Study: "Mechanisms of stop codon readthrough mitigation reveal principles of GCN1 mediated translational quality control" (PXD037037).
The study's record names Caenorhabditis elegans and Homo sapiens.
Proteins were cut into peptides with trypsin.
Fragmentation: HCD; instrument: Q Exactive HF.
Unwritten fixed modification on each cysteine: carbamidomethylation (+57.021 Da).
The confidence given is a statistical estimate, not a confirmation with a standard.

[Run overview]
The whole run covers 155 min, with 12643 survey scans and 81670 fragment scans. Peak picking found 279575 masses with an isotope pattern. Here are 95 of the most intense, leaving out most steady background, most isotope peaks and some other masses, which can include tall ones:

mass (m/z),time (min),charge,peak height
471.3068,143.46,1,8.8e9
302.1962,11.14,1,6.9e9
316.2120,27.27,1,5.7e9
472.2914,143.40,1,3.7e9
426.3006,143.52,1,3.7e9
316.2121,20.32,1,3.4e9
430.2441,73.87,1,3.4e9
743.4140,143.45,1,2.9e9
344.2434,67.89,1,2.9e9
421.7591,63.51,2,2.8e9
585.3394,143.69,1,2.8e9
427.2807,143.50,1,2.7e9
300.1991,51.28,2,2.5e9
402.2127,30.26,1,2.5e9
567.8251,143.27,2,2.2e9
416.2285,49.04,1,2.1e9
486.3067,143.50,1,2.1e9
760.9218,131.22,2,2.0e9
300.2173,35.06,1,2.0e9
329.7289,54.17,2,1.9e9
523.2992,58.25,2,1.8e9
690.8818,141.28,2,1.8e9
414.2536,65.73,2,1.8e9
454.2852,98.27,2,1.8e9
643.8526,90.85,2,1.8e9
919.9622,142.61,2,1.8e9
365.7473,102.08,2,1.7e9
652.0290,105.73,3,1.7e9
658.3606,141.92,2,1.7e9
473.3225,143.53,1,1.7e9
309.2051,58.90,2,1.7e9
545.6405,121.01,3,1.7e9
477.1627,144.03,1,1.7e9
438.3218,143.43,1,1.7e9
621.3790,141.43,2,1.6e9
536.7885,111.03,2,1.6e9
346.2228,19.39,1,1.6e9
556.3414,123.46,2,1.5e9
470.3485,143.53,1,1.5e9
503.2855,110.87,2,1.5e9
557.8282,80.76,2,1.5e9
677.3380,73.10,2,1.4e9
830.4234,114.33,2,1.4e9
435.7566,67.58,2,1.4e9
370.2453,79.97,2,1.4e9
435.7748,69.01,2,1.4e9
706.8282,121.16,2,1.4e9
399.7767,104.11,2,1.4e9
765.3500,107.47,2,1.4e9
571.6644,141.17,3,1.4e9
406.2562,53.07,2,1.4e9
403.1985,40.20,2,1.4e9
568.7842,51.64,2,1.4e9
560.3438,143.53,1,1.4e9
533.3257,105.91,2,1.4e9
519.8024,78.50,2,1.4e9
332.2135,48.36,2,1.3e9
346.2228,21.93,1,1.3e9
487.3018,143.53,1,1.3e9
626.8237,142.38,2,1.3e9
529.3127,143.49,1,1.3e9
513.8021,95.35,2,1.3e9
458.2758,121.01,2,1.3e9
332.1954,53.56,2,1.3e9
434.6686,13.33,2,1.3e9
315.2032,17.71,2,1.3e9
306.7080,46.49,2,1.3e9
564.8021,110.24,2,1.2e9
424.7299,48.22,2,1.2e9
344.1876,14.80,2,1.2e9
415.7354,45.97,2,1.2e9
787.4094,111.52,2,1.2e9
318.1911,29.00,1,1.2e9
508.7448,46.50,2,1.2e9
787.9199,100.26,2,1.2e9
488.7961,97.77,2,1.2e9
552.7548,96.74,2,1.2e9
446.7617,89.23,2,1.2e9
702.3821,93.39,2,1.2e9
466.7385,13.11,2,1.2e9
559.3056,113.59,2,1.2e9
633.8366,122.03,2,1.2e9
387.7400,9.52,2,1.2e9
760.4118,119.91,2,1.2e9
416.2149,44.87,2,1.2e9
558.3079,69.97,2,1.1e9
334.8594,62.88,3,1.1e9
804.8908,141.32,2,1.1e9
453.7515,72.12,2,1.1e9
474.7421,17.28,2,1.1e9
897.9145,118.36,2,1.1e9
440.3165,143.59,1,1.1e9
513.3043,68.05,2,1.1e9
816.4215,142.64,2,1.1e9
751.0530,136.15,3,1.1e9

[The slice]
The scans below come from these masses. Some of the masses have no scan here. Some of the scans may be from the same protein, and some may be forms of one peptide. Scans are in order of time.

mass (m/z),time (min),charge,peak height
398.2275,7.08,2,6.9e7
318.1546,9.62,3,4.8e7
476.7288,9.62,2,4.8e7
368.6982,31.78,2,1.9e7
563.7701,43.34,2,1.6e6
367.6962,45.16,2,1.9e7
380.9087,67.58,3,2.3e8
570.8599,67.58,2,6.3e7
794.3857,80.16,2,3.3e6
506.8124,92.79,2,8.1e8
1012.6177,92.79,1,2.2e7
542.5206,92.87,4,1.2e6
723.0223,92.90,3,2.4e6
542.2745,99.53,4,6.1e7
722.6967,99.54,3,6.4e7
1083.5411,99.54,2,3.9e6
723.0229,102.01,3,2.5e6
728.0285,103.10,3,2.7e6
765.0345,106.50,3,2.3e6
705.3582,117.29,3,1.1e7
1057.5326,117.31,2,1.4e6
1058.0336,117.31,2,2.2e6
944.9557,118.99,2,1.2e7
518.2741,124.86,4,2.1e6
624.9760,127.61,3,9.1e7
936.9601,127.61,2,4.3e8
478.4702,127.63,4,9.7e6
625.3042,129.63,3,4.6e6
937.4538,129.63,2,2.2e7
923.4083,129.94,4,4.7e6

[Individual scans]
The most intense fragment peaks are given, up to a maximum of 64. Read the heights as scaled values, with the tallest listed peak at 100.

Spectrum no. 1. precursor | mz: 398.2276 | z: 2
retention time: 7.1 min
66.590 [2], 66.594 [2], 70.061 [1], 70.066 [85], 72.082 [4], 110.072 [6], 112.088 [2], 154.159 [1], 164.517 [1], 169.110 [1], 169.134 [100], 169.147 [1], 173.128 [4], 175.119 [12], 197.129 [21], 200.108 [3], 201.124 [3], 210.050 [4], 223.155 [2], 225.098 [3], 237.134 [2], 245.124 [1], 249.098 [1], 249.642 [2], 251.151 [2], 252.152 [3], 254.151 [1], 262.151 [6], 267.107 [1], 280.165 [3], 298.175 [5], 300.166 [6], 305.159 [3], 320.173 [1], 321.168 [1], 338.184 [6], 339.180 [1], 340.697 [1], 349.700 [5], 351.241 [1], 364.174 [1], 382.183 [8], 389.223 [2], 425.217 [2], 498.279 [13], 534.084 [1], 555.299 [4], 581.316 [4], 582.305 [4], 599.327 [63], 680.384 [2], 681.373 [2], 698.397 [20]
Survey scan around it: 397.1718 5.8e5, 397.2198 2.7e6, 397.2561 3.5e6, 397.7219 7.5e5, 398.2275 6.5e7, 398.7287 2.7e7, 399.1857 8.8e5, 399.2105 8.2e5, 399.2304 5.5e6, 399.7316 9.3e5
Explained peaks:
  70.066 imm P
  72.082 imm V
  110.072 imm H
  112.088 imm R-NH3
  169.134 a2
  173.128 int(VT-CO)
  175.119 y1
  197.129 b2
  201.124 int(VT)
  225.098 int(HS)
  237.134 int(VH)
  245.124 y2-NH3
  249.642 y4++
  262.151 y2
  280.165 b3-H2O
  298.175 b3
  300.166 y5++
  320.173 int(TVH-H2O)
  338.184 int(TVH)
  340.697 y6-H2O++
  349.700 y6++
  382.183 y3-NH3
  389.223 precursor-H2O++
  425.217 int(TVHS)
  498.279 y4
  581.316 y5-H2O
  582.305 y5-NH3
  599.327 y5
  680.384 y6-H2O
  681.373 y6-NH3
  698.397 y6
Sequences that fit:
1. PVTVHSR (prob. 98%)
Source protein: Large ribosomal subunit protein eL19 (rpl-19, O02639) (or a close relative)

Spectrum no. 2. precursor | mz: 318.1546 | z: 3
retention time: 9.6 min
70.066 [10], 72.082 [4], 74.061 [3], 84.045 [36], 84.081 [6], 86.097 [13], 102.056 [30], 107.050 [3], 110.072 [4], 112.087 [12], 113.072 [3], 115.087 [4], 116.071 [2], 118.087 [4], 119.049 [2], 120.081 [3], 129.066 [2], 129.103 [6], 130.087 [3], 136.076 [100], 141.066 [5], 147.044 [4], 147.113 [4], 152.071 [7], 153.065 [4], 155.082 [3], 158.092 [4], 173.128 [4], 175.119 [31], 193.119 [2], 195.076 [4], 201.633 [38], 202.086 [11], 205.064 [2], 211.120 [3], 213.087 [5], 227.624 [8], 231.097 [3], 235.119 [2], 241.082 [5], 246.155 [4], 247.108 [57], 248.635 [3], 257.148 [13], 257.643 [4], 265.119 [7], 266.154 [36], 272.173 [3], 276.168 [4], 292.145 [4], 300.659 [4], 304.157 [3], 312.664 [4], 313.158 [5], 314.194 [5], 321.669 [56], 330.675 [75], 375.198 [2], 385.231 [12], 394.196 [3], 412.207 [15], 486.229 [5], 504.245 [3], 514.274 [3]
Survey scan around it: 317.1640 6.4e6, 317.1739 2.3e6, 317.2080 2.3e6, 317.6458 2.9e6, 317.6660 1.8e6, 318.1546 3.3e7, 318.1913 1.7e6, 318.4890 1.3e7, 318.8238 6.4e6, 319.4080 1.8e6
Explained peaks:
  84.045 imm E-H2O
  102.056 a1
  112.087 imm R-NH3
  136.076 imm Y
  158.092 y1-NH3
  175.119 y1
  193.119 y3-NH3++
  201.633 y3++
  257.148 y4-H2O++
  257.643 y4-NH3++
  265.119 a2
  266.154 y4++
  314.194 y2-NH3
  321.669 y5-H2O++
  330.675 y5++
  385.231 y3-NH3
  412.207 y6++
  486.229 int(EEAR)
  514.274 y4-NH3
Sequences that fit:
1. EYEEARR (prob. 99%)
Source protein: Large ribosomal subunit protein eL19 (rpl-19, O02639)

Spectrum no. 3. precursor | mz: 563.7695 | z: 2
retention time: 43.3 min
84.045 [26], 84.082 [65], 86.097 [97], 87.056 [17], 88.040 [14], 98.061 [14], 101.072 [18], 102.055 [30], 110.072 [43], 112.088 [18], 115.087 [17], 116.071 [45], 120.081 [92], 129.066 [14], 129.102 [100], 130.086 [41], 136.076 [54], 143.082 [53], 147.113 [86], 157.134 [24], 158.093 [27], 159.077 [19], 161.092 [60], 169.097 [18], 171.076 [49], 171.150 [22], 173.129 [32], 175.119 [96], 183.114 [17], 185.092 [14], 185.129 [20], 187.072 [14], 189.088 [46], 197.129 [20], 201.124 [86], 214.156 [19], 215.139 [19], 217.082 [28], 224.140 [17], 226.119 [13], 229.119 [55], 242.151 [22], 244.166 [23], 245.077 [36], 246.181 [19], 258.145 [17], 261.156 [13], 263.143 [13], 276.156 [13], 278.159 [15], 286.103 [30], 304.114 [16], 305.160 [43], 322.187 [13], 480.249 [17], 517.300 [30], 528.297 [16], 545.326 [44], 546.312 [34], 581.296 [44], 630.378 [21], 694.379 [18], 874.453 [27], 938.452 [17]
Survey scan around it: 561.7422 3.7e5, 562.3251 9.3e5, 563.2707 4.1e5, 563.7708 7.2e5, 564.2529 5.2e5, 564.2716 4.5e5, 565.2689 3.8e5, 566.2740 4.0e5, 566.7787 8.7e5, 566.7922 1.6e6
Explained peaks:
  84.045 imm E-H2O
  84.082 imm K-NH3
  86.097 imm L/I
  88.040 imm D
  102.055 imm E
  129.102 y1-H2O
  130.086 y1-NH3
  147.113 y1
  161.092 a2
  171.076 b2-H2O
  189.088 b2
  246.181 y2
  286.103 b3-H2O
  304.114 b3
  480.249 y4
  517.300 y5-CH4SO
  581.296 y5
  630.378 y6-CH4SO
  694.379 y6
  874.453 y8-CH4SO
  938.452 y8
Sequences that fit:
1. STDELTSM[Oxidation]VK (prob. 99%)
Source protein: 2-hydroxyacyl-CoA lyase 2 (T26C12.1, O61856)

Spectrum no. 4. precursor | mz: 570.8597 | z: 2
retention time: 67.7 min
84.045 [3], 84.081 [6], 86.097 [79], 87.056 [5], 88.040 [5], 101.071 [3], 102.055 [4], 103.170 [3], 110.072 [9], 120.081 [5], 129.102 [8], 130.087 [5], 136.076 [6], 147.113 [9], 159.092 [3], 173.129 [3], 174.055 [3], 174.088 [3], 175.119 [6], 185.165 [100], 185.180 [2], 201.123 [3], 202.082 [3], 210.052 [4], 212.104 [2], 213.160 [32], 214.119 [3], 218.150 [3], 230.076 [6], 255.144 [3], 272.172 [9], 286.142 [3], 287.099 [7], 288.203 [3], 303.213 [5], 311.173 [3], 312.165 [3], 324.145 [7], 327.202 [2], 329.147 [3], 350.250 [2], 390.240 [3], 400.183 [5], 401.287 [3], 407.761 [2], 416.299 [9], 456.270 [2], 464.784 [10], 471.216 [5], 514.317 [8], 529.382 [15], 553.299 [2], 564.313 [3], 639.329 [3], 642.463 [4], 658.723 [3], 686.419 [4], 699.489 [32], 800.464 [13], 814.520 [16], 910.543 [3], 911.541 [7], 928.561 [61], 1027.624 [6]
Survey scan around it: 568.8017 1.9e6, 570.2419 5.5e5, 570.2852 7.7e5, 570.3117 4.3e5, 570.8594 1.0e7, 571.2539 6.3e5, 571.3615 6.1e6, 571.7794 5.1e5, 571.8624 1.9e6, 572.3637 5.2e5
Explained peaks:
  84.081 imm K-NH3
  86.097 imm L/I
  87.056 imm N
  88.040 imm D
  129.102 y1-H2O
  130.087 y1-NH3
  147.113 y1
  185.165 a2
  202.082 int(ND-CO)
  213.160 b2
  214.119 int(VN)
  230.076 int(ND)
  286.142 int(DGL)
  287.099 int(NDG)
  303.213 y2
  327.202 b3
  329.147 int(VND)
  350.250 y6++
  400.183 int(NDGL)
  407.761 y7++
  416.299 y3
  456.270 y8-NH3++
  464.784 y8++
  514.317 y9++
  529.382 y4
  642.463 y5
  699.489 y6
  814.520 y7
  910.543 y8-H2O
  911.541 y8-NH3
  928.561 y8
  1027.624 y9
Sequences that fit:
1. LVNDGLIIRK (prob. 99%)
Source protein: Large ribosomal subunit protein eL19 (rpl-19, O02639)

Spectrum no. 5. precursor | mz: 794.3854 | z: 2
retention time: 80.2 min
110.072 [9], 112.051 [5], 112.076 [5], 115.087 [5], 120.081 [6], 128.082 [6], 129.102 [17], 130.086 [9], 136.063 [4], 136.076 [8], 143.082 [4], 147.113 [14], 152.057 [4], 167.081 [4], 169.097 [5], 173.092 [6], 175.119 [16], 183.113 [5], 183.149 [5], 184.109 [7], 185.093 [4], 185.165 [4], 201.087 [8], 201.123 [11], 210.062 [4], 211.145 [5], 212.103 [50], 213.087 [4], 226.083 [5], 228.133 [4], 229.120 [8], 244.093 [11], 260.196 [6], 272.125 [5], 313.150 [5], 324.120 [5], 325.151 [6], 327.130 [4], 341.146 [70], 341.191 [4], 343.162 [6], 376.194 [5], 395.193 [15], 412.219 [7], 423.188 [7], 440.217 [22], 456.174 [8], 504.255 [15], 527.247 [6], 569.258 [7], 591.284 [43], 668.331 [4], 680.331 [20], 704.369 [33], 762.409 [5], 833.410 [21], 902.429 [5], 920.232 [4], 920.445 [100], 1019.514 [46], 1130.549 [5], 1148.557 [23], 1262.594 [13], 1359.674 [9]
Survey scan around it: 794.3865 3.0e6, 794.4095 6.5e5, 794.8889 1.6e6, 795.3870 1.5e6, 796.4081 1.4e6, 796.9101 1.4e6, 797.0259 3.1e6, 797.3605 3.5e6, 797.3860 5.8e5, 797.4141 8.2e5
Explained peaks:
  175.119 y1
  184.109 int(PN-CO)
  185.093 int(DP-CO)
  201.123 a2
  212.103 int(PN)
  213.087 int(DP)
  226.083 int(NE-H2O)
  229.120 b2
  244.093 int(NE)
  325.151 int(NEV-H2O)
  327.130 int(DPN)
  341.146 int(PNE)
  343.162 int(NEV)
  376.194 y3
  412.219 a4
  423.188 b4-NH3
  440.217 b4
  456.174 int(DPNE)
  504.255 y5
  527.247 int(PNEVS)
  569.258 b5
  591.284 y6
  668.331 b6
  680.331 y13++
  704.369 y7
  833.410 y8
  902.429 y9-H2O
  920.445 y9
  1019.514 y10
  1130.549 y11-H2O
  1148.557 y11
  1262.594 y12
  1359.674 y13
Sequences that fit:
1. LDPNEVSEISGANSR (prob. 99%)
Source protein: Large ribosomal subunit protein eL19 (rpl-19, O02639)

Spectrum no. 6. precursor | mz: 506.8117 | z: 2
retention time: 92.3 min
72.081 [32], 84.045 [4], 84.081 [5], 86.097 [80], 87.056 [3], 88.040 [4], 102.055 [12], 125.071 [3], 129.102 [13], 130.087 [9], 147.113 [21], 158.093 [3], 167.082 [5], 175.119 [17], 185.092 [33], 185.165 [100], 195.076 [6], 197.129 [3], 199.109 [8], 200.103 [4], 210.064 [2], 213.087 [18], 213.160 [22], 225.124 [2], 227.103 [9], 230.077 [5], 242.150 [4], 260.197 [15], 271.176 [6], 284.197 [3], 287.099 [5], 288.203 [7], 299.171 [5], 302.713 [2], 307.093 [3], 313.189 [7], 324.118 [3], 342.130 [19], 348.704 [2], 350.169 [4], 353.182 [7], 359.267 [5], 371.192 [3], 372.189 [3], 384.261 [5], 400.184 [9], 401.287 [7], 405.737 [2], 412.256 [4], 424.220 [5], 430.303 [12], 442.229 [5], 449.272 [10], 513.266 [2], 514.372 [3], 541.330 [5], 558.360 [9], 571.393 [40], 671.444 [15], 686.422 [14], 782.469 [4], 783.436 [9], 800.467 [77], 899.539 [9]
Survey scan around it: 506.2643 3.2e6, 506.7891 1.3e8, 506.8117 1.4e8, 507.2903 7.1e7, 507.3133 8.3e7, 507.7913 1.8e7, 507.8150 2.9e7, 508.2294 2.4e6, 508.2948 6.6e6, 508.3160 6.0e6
Relative to scan 4, this peptide measures about 128.10 Da lighter. Recurring here: that scan's b2. Shifted by that mass: scan 4's y2 to 175.119 (y1 here), y3 to 288.203 (y2 here), y4 to 401.287 (y3 here), y5 to 514.372 (y4 here), y6 to 571.393 (y5 here).
Explained peaks:
  72.081 imm V
  86.097 imm L/I
  87.056 imm N
  88.040 imm D
  158.093 y1-NH3
  175.119 y1
  185.165 a2
  213.160 b2
  230.077 int(ND)
  271.176 y2-NH3
  284.197 int(GLI)
  287.099 int(NDG)
  288.203 y2
  384.261 y3-NH3
  400.184 int(NDGL)
  401.287 y3
  424.220 b4-H2O
  442.229 b4
  514.372 y4
  571.393 y5
  686.422 y6
  783.436 y7-NH3
  800.467 y7
  899.539 y8
Sequences that fit:
1. LVNDGLIIR (prob. 99%)
Source protein: Large ribosomal subunit protein eL19 (rpl-19, O02639)
Likely also present: DPELQAVLK (2+, m/z 506.79): y1 147.113, b2 213.087, y2 260.197, b3 342.130, y3 359.267, y4 430.303, y5 558.360, y6 671.444

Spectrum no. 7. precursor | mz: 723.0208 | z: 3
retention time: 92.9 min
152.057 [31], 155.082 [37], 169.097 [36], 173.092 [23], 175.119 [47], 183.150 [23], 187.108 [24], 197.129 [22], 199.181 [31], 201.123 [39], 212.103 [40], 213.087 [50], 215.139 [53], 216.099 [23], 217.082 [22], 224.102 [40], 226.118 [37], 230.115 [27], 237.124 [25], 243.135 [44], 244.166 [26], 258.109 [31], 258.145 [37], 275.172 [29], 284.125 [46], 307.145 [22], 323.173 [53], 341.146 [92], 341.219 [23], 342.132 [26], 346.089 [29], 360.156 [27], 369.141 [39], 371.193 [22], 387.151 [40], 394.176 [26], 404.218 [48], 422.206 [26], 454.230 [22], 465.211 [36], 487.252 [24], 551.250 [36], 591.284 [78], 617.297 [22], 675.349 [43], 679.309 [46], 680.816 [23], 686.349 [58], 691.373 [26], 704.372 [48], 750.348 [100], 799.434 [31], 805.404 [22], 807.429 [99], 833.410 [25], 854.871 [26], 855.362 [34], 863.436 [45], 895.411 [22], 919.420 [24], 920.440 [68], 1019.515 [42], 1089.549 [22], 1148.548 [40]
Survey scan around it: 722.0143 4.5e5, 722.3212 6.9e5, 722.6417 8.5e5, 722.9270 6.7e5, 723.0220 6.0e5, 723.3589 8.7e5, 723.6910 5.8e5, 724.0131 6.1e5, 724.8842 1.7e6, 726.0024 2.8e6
Explained peaks:
  215.139 a2
  226.118 int(GPA)
  243.135 b2
  258.145 y2-NH3
  275.172 y2
  284.125 int(PAD)
  341.146 int(GPAD)
  371.193 b3
  422.206 y3
  454.230 b4-H2O
  487.252 y4-CH4SO
  551.250 y4
  617.297 b5-H2O
  679.309 y5
  686.349 y6-CH4SO
  750.348 y6
  799.434 y7-CH4SO
  805.404 b7
  863.436 y7
Sequences that fit:
1. IEQTYLGPADSQLAQEM[Oxidation]QK via the M+1 peak (prob. 90%)
Source protein: Tr-type G domain-containing protein (eftu-2, Q23463)

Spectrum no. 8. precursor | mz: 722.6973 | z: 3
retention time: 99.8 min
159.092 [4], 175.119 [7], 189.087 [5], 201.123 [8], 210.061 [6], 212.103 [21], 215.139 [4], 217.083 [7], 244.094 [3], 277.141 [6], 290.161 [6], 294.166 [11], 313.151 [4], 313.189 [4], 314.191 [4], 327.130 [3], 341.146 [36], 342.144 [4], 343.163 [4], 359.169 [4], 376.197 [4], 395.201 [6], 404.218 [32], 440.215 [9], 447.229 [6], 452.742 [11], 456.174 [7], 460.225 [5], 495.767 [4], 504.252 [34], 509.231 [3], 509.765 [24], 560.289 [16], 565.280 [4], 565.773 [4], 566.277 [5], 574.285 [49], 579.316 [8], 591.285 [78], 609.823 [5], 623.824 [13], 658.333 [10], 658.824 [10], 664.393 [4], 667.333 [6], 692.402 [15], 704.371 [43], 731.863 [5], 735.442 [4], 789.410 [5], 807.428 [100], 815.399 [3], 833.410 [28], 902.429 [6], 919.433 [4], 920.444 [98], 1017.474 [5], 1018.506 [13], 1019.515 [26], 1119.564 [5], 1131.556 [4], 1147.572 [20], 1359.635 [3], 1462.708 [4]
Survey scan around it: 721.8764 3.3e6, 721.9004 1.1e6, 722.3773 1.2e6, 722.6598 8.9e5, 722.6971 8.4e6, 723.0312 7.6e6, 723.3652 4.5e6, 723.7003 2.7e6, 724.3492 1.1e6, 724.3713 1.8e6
Relative to scan 5, the neutral mass is about 578.31 Da heavier. Shared peaks include that scan's y1, y3, y5, y6, y7, y8, y9 and y10. Shifted by that mass: scan 5's b2 to 807.428 (b6 here), b5 to 1147.572 (b9 here).
Explained peaks:
  159.092 imm W
  175.119 y1
  189.087 int(SE-CO)
  201.123 int(IS)
  212.103 int(PN)
  217.083 int(SE)
  244.094 int(NE)
  277.141 b2-NH3
  290.161 b4++
  294.166 b2
  327.130 int(DPN)
  341.146 int(PNE)
  343.163 int(NEV)
  359.169 y3-NH3
  376.197 y3
  404.218 b6++
  440.215 int(LDPN)
  447.229 y4
  452.742 b7++
  456.174 int(DPNE)
  504.252 y5
  509.765 b8++
  565.280 b9-H2O++
  565.773 b9-NH3++
  566.277 y11-NH3++
  574.285 b9++
  579.316 b4
  591.285 y6
  623.824 b10++
  658.333 b11-H2O++
  658.824 b11-NH3++
  667.333 b11++
  692.402 b5
  704.371 y7
  731.863 b12++
  789.410 b6-H2O
  807.428 b6
  815.399 y8-H2O
  833.410 y8
  902.429 y9-H2O
  920.444 y9
  1019.515 y10
  1119.564 a9
  1147.572 b9
  1359.635 y13
  1462.708 b12
Sequences that fit:
1. HRVWLDPNEVSEISGANSR (prob. 99%)
Source protein: Large ribosomal subunit protein eL19 (rpl-19, O02639)

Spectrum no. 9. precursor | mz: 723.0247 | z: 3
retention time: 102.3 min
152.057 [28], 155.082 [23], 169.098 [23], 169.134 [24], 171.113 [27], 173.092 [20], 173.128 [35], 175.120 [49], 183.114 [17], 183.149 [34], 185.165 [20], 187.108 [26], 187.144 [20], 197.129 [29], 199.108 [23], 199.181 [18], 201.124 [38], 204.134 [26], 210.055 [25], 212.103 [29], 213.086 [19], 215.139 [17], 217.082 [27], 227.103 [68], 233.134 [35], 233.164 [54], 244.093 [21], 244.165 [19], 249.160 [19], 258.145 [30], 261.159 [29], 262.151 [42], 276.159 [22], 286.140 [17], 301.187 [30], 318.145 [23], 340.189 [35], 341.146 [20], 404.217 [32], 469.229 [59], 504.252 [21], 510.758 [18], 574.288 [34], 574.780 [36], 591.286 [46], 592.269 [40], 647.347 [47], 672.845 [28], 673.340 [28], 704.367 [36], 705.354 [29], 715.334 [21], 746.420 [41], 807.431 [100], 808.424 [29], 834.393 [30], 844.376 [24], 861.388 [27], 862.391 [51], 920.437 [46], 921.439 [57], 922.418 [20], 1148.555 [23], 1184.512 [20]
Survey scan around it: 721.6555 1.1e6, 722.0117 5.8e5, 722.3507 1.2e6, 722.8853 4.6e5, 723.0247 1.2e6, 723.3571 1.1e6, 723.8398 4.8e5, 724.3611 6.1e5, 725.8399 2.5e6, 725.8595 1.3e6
Relative to scan 8, this peptide measures about 0.98 Da heavier. The peaks in common include that scan's b6, b6++, b9++ and y1. Shifted by that mass: that scan's y6 to 592.269, y7 to 705.354, y8 to 834.393, y9 to 921.439.
Explained peaks:
  175.120 y1
  244.093 int(GAN[Deamidated])
  258.145 int(ISG)
  262.151 y2
  276.159 b2-H2O
  341.146 int(PNE)
  404.217 b6++
  510.758 y10++
  574.288 b9++
  592.269 y6
  705.354 y7
  807.431 b6
  834.393 y8
  921.439 y9
Sequences that fit:
1. HRVWLDPNEVSEISGAN[Deamidated]SR (prob. 50%)
2. HRVWLDPN[Deamidated]EVSEISGANSR (prob. 5%)
Positional isomers that this scan does not fully resolve.
Source protein: Large ribosomal subunit protein eL19 (rpl-19, O02639), if the peptide is right

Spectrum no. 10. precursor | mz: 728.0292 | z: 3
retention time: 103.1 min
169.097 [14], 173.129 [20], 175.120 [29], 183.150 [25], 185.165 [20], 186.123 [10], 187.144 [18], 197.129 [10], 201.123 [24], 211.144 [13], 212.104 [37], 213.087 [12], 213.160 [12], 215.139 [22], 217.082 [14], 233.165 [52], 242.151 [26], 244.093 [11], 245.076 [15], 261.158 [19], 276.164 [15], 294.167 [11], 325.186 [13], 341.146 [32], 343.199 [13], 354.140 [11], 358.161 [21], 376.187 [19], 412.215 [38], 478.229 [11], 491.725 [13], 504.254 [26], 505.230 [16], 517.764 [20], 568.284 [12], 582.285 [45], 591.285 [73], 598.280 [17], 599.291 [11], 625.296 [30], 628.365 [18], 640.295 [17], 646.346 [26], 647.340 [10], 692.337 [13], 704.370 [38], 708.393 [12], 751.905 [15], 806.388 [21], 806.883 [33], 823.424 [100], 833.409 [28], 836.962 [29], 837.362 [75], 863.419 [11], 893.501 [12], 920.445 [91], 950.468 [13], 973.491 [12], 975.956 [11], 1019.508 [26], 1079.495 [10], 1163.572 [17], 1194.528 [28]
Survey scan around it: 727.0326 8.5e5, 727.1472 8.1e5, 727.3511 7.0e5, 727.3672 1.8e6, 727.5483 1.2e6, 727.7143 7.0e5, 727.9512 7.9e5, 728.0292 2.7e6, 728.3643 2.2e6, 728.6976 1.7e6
Against scan 8, this peptide measures about 16.00 Da heavier. The peaks in common include that scan's b2, y1, y5, y6, y7, y8, y9 and y10. Moved by the same mass, divided by the ion's charge: that scan's b5 to 708.393, b6 to 823.424, b6++ to 412.215, b8++ to 517.764, b9 to 1163.572.
Explained peaks:
  175.120 y1
  294.167 b2
  341.146 int(PNE)
  412.215 b6++
  504.254 y5
  517.764 b8++
  582.285 b9++
  591.285 y6
  704.370 y7
  708.393 b5
  806.388 b6-NH3
  823.424 b6
  833.409 y8
  920.445 y9
  1019.508 y10
  1163.572 b9
Sequences that fit:
1. HRVW[Oxidation]LDPNEVSEISGANSR (prob. 70%)
Source protein: Large ribosomal subunit protein eL19 (rpl-19, O02639), if the peptide is right

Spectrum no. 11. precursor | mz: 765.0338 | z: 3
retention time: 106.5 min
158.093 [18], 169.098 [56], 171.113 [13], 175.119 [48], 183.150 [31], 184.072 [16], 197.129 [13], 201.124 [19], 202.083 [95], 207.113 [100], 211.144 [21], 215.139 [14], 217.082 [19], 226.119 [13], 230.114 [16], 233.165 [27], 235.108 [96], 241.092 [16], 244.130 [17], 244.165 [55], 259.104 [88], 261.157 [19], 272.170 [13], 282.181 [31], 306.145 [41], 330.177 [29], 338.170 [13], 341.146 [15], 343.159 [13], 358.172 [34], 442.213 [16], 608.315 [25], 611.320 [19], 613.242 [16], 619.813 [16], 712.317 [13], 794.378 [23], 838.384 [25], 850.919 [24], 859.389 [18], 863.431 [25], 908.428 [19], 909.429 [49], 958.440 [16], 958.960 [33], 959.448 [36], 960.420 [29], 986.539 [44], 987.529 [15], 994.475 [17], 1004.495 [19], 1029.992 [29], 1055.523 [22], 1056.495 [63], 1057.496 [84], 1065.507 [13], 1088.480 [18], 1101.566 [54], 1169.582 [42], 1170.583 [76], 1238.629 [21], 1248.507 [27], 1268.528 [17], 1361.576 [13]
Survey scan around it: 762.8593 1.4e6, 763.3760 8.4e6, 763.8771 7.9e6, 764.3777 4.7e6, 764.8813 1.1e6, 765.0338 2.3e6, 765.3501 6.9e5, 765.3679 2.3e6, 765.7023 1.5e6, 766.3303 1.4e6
Explained peaks:
  158.093 y1-NH3
  175.119 y1
  207.113 a2
  230.114 int(AAS)
  235.108 b2
  306.145 b3
  619.813 y11++
  794.378 y14++
  850.919 y15++
  958.960 y17++
  986.539 y9
  994.475 y18++
  1029.992 y19++
  1065.507 y20++
  1101.566 y10
  1238.629 y11
Sequences that fit:
1. YAAASELSFDHN[Deamidated]GNLNTNVVR (prob. 90%)
Source protein: UDP-Glucose Glycoprotein glucosylTransferase (uggt-1, Q9GPA0)

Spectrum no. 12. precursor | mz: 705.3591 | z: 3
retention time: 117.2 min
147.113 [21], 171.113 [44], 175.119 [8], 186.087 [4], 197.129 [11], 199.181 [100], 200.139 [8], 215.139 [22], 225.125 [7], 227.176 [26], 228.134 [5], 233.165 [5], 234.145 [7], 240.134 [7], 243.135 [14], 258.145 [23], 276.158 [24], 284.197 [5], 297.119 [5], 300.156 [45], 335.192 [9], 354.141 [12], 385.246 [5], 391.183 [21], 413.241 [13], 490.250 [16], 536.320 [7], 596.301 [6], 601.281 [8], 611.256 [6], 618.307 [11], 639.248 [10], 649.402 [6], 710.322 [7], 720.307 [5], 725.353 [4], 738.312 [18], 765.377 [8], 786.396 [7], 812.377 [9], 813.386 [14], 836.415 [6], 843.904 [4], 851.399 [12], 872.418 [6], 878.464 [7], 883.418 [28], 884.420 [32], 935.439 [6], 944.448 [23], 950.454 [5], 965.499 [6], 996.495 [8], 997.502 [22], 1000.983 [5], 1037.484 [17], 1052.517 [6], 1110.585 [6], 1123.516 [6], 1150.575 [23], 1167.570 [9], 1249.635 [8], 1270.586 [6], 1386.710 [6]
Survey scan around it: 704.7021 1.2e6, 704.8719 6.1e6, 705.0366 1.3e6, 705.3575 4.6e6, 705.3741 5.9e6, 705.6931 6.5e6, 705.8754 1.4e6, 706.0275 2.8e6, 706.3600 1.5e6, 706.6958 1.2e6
Explained peaks:
  147.113 y1
  171.113 int(LG)
  186.087 int(GQ)
  199.181 a2
  200.139 int(QV-CO)
  227.176 b2
  228.134 int(QV)
  258.145 y2-H2O
  276.158 y2
  284.197 b3
  391.183 y3
  490.250 y4
  601.281 y5-NH3
  618.307 y5
  765.377 y6
  786.396 y14++
  836.415 y7
  843.904 y15++
  872.418 y16++
  935.439 y18-H2O++
  944.448 y18++
  950.454 y8
  1000.983 y19++
  1037.484 y9
  1150.575 y10
  1249.635 y11
  1386.710 y12
Sequences that fit:
1. LLGSGN[Deamidated]GQHVLSNAFQVDEK (prob. 98%)
Source protein: 2-hydroxyacyl-CoA lyase 2 (T26C12.1, O61856)

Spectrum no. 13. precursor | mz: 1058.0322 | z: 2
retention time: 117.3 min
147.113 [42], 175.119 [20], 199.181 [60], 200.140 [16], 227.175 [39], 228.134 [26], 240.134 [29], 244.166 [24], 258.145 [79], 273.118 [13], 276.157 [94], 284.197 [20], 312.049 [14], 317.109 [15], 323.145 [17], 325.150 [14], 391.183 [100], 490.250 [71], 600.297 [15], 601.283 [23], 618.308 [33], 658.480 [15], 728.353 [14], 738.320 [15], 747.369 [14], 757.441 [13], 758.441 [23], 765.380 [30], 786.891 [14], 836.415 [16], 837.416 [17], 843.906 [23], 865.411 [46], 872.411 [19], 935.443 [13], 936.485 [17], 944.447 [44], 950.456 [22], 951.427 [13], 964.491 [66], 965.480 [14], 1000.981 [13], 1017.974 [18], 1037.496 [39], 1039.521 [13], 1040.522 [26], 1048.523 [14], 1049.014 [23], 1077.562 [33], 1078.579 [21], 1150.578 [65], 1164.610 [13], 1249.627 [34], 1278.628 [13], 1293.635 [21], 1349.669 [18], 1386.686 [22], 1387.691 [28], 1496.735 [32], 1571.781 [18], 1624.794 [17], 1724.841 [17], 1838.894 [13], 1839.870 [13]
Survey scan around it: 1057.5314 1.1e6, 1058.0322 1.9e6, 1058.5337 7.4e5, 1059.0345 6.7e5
Explained peaks:
  147.113 y1
  199.181 a2
  200.140 int(QV-CO)
  227.175 b2
  228.134 int(QV)
  258.145 y2-H2O
  273.118 int(SNA)
  276.157 y2
  284.197 b3
  317.109 int(GSGN[Deamidated])
  323.145 int(GQH)
  391.183 y3
  490.250 y4
  600.297 b7
  601.283 y5-NH3
  618.308 y5
  728.353 b8
  747.369 y6-H2O
  765.380 y6
  836.415 y7
  837.416 a9
  843.906 y15++
  865.411 b9
  872.411 y16++
  935.443 y18-H2O++
  936.485 a10
  944.447 y18++
  950.456 y8
  964.491 b10
  1000.981 y19++
  1037.496 y9
  1048.523 precursor-H2O++
  1049.014 precursor-NH3++
  1077.562 b11
  1150.578 y10
  1164.610 b12
  1249.627 y11
  1278.628 b13
  1349.669 b14
  1386.686 y12
  1387.691 y12 isotope
  1496.735 b15
  1571.781 y14
  1624.794 b16
  1838.894 b18
Sequences that fit:
1. LLGSGN[Deamidated]GQHVLSNAFQVDEK via the M+1 peak (prob. 90%)
Source protein: 2-hydroxyacyl-CoA lyase 2 (T26C12.1, O61856)

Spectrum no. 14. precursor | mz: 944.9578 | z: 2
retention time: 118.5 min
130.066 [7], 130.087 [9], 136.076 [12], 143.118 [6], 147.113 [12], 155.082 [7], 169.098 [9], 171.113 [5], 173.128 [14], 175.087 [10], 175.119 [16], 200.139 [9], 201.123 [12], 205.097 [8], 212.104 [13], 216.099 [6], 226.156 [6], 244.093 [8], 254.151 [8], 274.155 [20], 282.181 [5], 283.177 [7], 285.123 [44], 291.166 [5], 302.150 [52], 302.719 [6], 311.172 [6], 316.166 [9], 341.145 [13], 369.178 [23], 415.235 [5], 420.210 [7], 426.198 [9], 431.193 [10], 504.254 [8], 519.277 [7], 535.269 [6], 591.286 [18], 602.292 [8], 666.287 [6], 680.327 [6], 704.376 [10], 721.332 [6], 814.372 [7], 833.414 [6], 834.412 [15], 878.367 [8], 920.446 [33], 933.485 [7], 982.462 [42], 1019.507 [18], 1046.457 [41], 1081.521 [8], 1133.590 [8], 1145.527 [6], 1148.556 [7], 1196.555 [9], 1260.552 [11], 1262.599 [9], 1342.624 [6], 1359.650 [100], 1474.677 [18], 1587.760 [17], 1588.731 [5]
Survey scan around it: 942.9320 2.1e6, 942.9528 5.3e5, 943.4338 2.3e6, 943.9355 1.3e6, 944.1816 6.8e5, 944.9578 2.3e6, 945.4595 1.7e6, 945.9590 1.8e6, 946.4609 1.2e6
Against scan 8, this peptide measures about 277.17 Da lighter. Shared peaks include scan 8's y1, y5, y6, y7, y8, y9, y10 and y13. Moved by the same mass: that scan's b4 to 302.150 (b2 here), b5 to 415.235 (b3 here).
Explained peaks:
  173.128 int(IS-CO)
  175.119 y1
  201.123 int(IS)
  212.104 int(PN)
  216.099 int(SGA)
  244.093 int(NE)
  274.155 a2
  302.150 b2
  316.166 int(W[Oxidation]L)
  341.145 int(PNE)
  415.235 b3
  431.193 int(W[Oxidation]LD)
  504.254 y5
  591.286 y6
  680.327 y13++
  704.376 y7
  833.414 y8
  920.446 y9
  1019.507 y10
  1148.556 y11
  1262.599 y12
  1342.624 y13-NH3
  1359.650 y13
  1474.677 y14
  1587.760 y15
Sequences that fit:
1. VW[Oxidation]LDPNEVSEISGANSR (prob. 75%)
Source protein: Large ribosomal subunit protein eL19 (rpl-19, O02639), if the peptide is right

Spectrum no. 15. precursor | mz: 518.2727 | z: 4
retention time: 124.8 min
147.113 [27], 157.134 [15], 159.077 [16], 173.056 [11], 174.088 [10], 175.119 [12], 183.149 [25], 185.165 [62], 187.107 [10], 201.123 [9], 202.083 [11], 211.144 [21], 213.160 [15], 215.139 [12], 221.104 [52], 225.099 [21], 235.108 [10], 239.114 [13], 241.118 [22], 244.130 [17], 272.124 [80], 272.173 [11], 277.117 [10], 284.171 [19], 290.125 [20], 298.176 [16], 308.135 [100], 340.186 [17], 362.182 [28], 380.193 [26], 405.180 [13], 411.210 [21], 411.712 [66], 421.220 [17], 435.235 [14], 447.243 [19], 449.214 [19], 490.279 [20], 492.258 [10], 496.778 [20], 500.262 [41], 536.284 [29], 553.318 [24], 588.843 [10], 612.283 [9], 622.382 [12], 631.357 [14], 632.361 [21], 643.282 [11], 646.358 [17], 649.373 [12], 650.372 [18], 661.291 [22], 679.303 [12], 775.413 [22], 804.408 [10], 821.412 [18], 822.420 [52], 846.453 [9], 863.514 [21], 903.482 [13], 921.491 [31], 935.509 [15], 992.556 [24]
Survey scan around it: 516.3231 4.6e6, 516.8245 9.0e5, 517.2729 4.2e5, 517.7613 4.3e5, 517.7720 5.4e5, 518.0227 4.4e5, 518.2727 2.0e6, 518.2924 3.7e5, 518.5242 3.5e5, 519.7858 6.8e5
Explained peaks:
  147.113 y1
  215.139 a2
  362.182 b3-H2O
  380.193 b3
  496.778 y8++
  553.318 y9++
  588.843 y10++
  646.358 y11++
  661.291 b6-H2O
  679.303 b6
  863.514 y7
  992.556 y8
Sequences that fit:
1. ELHPDSVDAIESFRVNLK via the M+1 peak (prob. 90%)
Source protein: UDP-Glucose Glycoprotein glucosylTransferase (uggt-1, Q9GPA0)

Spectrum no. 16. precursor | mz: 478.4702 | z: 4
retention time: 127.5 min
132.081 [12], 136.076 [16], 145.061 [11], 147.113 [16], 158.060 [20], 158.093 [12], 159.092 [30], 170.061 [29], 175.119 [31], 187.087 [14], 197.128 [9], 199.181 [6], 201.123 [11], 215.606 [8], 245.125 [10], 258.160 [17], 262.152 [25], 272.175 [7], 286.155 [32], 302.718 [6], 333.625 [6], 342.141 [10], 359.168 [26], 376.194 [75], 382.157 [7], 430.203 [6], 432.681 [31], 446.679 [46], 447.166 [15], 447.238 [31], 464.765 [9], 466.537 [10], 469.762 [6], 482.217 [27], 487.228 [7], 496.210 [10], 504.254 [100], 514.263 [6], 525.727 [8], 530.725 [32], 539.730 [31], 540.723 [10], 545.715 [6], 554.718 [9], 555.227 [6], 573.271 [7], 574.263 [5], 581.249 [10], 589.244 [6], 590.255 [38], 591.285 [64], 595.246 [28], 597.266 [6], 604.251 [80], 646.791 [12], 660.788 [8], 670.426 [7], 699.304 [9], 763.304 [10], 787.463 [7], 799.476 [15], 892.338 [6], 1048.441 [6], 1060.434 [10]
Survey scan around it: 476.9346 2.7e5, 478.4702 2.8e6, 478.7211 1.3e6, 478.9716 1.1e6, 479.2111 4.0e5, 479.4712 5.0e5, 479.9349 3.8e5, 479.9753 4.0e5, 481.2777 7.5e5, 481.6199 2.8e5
Explained peaks: -
Sequences that fit: unassigned

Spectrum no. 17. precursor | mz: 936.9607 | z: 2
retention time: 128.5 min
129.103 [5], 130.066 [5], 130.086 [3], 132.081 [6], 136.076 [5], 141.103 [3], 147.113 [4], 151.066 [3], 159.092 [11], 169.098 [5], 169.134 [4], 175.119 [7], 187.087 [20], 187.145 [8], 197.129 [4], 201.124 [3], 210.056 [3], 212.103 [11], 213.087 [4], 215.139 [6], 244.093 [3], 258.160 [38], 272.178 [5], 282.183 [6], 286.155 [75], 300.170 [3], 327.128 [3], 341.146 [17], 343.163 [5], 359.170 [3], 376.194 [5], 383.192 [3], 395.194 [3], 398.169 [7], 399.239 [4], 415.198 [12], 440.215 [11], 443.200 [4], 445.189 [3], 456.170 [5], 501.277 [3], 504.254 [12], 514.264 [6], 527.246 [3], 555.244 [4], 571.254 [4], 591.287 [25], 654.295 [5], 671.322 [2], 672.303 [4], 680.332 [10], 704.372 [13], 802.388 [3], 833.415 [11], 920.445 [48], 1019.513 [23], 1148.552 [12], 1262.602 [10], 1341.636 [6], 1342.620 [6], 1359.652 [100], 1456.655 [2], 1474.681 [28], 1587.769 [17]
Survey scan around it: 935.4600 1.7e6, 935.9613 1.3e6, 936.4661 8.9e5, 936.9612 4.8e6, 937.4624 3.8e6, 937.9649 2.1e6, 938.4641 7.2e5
Relative to scan 5, the neutral mass is about 285.15 Da heavier. The peaks in common include scan 5's y7, y8, y9, y10, y11, y12, y13 and y13++. Moved by the same mass: that scan's b2 to 514.264 (b4 here).
Explained peaks:
  159.092 imm W
  175.119 y1
  201.124 int(IS)
  212.103 int(PN)
  213.087 int(DP)
  244.093 int(NE)
  258.160 a2
  272.178 int(WL-CO)
  286.155 b2
  300.170 int(WL)
  327.128 int(DPN)
  341.146 int(PNE)
  343.163 int(NEV)
  359.170 y3-NH3
  376.194 y3
  399.239 b3
  415.198 int(WLD)
  440.215 int(LDPN)
  456.170 int(DPNE)
  504.254 y5
  514.264 b4
  527.246 int(PNEVS)
  591.287 y6
  671.322 y13-H2O++
  680.332 y13++
  704.372 y7
  833.415 y8
  920.445 y9
  1019.513 y10
  1148.552 y11
  1262.602 y12
  1341.636 y13-H2O
  1342.620 y13-NH3
  1359.652 y13
  1456.655 y14-H2O
  1474.681 y14
  1587.769 y15
Sequences that fit:
1. VWLDPNEVSEISGANSR (prob. 99%)
Source protein: Large ribosomal subunit protein eL19 (rpl-19, O02639)

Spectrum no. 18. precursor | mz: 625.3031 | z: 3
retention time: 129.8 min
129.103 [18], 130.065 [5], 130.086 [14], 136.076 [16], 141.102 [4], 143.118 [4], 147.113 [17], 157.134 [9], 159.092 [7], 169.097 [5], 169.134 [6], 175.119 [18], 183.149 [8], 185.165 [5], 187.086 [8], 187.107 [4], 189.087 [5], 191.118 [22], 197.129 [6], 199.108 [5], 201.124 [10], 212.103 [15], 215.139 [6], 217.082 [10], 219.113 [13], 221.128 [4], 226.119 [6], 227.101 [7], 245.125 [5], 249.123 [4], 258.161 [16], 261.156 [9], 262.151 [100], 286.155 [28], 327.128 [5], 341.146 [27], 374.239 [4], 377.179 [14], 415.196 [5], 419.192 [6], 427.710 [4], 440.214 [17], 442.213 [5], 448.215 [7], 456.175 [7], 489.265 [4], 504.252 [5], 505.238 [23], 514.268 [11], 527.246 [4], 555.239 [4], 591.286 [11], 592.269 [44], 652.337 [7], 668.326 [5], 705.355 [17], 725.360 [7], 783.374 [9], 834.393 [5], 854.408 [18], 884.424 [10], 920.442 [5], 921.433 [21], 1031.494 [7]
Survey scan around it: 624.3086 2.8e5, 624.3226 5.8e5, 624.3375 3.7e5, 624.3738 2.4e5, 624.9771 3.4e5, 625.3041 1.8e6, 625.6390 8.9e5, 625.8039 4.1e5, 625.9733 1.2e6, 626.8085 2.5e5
Compared with scan 17, this peptide measures about 0.98 Da heavier. The peaks in common include scan 17's b2, b4 and y1. Shifted by that mass: that scan's y3 to 377.179, y5 to 505.238, y6 to 592.269, y7 to 705.355, y8 to 834.393.
Explained peaks:
  159.092 imm W
  169.097 int(VS-H2O)
  175.119 y1
  187.107 int(VS)
  189.087 int(SE-CO)
  201.124 int(IS)
  212.103 int(PN)
  217.082 int(SE)
  245.125 y2-NH3
  258.161 a2
  262.151 y2
  286.155 b2
  327.128 int(DPN)
  341.146 int(PNE)
  377.179 y3
  415.196 int(WLD)
  440.214 int(LDPN)
  448.215 y4
  456.175 int(DPNE)
  505.238 y5
  514.268 b4
  527.246 int(PNEVS)
  592.269 y6
  705.355 y7
  725.360 b6
  834.393 y8
  854.408 b7
  921.433 y9
Sequences that fit:
1. VWLDPNEVSEISGAN[Deamidated]SR (prob. 99%)
Source protein: Large ribosomal subunit protein eL19 (rpl-19, O02639)

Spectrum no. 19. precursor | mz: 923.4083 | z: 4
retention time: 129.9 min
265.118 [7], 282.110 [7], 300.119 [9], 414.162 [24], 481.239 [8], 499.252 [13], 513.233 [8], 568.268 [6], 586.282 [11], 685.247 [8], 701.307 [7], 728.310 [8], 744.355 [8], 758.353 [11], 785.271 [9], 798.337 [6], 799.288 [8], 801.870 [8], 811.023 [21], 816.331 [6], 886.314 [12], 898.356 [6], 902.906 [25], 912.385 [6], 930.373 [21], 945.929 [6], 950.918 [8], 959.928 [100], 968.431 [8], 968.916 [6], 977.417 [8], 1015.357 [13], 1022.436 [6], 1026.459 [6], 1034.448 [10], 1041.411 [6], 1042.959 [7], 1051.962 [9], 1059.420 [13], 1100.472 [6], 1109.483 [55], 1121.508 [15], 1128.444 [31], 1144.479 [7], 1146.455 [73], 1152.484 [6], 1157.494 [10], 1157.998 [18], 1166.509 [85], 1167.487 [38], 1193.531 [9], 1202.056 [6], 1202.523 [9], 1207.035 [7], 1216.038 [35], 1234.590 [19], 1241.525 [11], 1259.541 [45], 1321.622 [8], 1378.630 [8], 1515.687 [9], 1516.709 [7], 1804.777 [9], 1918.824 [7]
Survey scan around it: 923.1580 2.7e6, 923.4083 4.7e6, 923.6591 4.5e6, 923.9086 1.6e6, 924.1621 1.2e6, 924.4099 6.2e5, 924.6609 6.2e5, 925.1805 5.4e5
Explained peaks:
  265.118 b2
  282.110 int(PSD-H2O)
  300.119 int(PSD)
  414.162 int(SDNP)
  481.239 y4-H2O
  499.252 y4
  568.268 y5-H2O
  586.282 y5
  701.307 y6
  728.310 y13-NH3++
  758.353 b13++
  798.337 y7-H2O
  801.870 b14++
  811.023 b22+++
  816.331 y7
  902.906 b16++
  912.385 y8-H2O
  930.373 y8
  950.918 b17-H2O++
  959.928 b17++
  1022.436 b8
  1041.411 y9-H2O
  1042.959 b19-H2O++
  1051.962 b19++
  1059.420 y9
  1100.472 b20-H2O++
  1109.483 b20++
  1121.508 b9
  1128.444 y10-H2O
  1146.455 y10
  1157.494 b21-H2O++
  1157.998 b21-NH3++
  1166.509 b21++
  1207.035 b22-H2O++
  1216.038 b22++
  1234.590 b10
  1241.525 y11-H2O
  1259.541 y11
  1321.622 b11
  1378.630 b12
  1515.687 b13
  1804.777 b16
  1918.824 b17
Sequences that fit:
1. TYDDEIREVISGHSSDNPSDNVISENDDSHTEL via the M+1 peak (prob. 99%)
Source protein: UDP-Glucose Glycoprotein glucosylTransferase (uggt-1, Q9GPA0)

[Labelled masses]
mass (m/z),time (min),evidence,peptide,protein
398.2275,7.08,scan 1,PVTVHSR,rpl-19 (or a close relative)
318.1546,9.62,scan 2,EYEEARR,rpl-19
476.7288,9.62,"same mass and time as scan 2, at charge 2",EYEEARR,rpl-19
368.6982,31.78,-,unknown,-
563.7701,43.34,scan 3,STDELTSM[Oxidation]VK,T26C12.1
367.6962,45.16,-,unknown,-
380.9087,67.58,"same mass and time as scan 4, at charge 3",LVNDGLIIRK,rpl-19
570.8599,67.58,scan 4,LVNDGLIIRK,rpl-19
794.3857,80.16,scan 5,LDPNEVSEISGANSR,rpl-19
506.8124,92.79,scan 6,LVNDGLIIR,rpl-19
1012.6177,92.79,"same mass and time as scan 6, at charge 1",LVNDGLIIR,rpl-19
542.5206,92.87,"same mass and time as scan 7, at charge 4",IEQTYLGPADSQLAQEM[Oxidation]QK via the M+1 peak,eftu-2
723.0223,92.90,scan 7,IEQTYLGPADSQLAQEM[Oxidation]QK via the M+1 peak,eftu-2
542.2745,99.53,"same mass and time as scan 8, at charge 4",HRVWLDPNEVSEISGANSR,rpl-19
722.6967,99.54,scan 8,HRVWLDPNEVSEISGANSR,rpl-19
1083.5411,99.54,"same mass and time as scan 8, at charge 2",HRVWLDPNEVSEISGANSR,rpl-19
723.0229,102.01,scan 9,HRVWLDPNEVSEISGAN[Deamidated]SR (uncertain),"rpl-19, if the peptide is right"
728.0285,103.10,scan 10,HRVW[Oxidation]LDPNEVSEISGANSR (uncertain),"rpl-19, if the peptide is right"
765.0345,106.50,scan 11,YAAASELSFDHN[Deamidated]GNLNTNVVR,uggt-1
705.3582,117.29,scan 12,LLGSGN[Deamidated]GQHVLSNAFQVDEK,T26C12.1
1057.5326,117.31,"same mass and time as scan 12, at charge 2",LLGSGN[Deamidated]GQHVLSNAFQVDEK,T26C12.1
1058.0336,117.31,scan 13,LLGSGN[Deamidated]GQHVLSNAFQVDEK via the M+1 peak,T26C12.1
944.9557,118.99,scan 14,VW[Oxidation]LDPNEVSEISGANSR (uncertain),"rpl-19, if the peptide is right"
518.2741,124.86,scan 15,ELHPDSVDAIESFRVNLK via the M+1 peak,uggt-1
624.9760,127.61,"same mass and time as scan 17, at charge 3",VWLDPNEVSEISGANSR,rpl-19
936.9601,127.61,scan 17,VWLDPNEVSEISGANSR,rpl-19
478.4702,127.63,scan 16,unknown,-
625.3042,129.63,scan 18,VWLDPNEVSEISGAN[Deamidated]SR,rpl-19
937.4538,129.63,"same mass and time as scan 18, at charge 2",VWLDPNEVSEISGAN[Deamidated]SR,rpl-19
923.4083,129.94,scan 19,TYDDEIREVISGHSSDNPSDNVISENDDSHTEL via the M+1 peak,uggt-1

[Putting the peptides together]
- Scans 1, 2, 4, 5, 6, 8, 17 and 18: 7 peptides of Large ribosomal subunit protein eL19 (rpl-19, O02639). These scans cover residues 20-38, 44-60 and 65-71 of its 198 residues. 1 of the peptides could also come from a close relative. Scans 9, 10 and 14 may belong here too.
- Scans 3, 12 and 13: 2 peptides of 2-hydroxyacyl-CoA lyase 2 (T26C12.1, O61856). These scans cover residues 24-53 of its 640 residues.
- Scans 11, 15 and 19: 3 peptides of UDP-Glucose Glycoprotein glucosylTransferase (uggt-1, Q9GPA0). These scans cover residues 255-272, 997-1017 and 1461-1493 of its 1493 residues.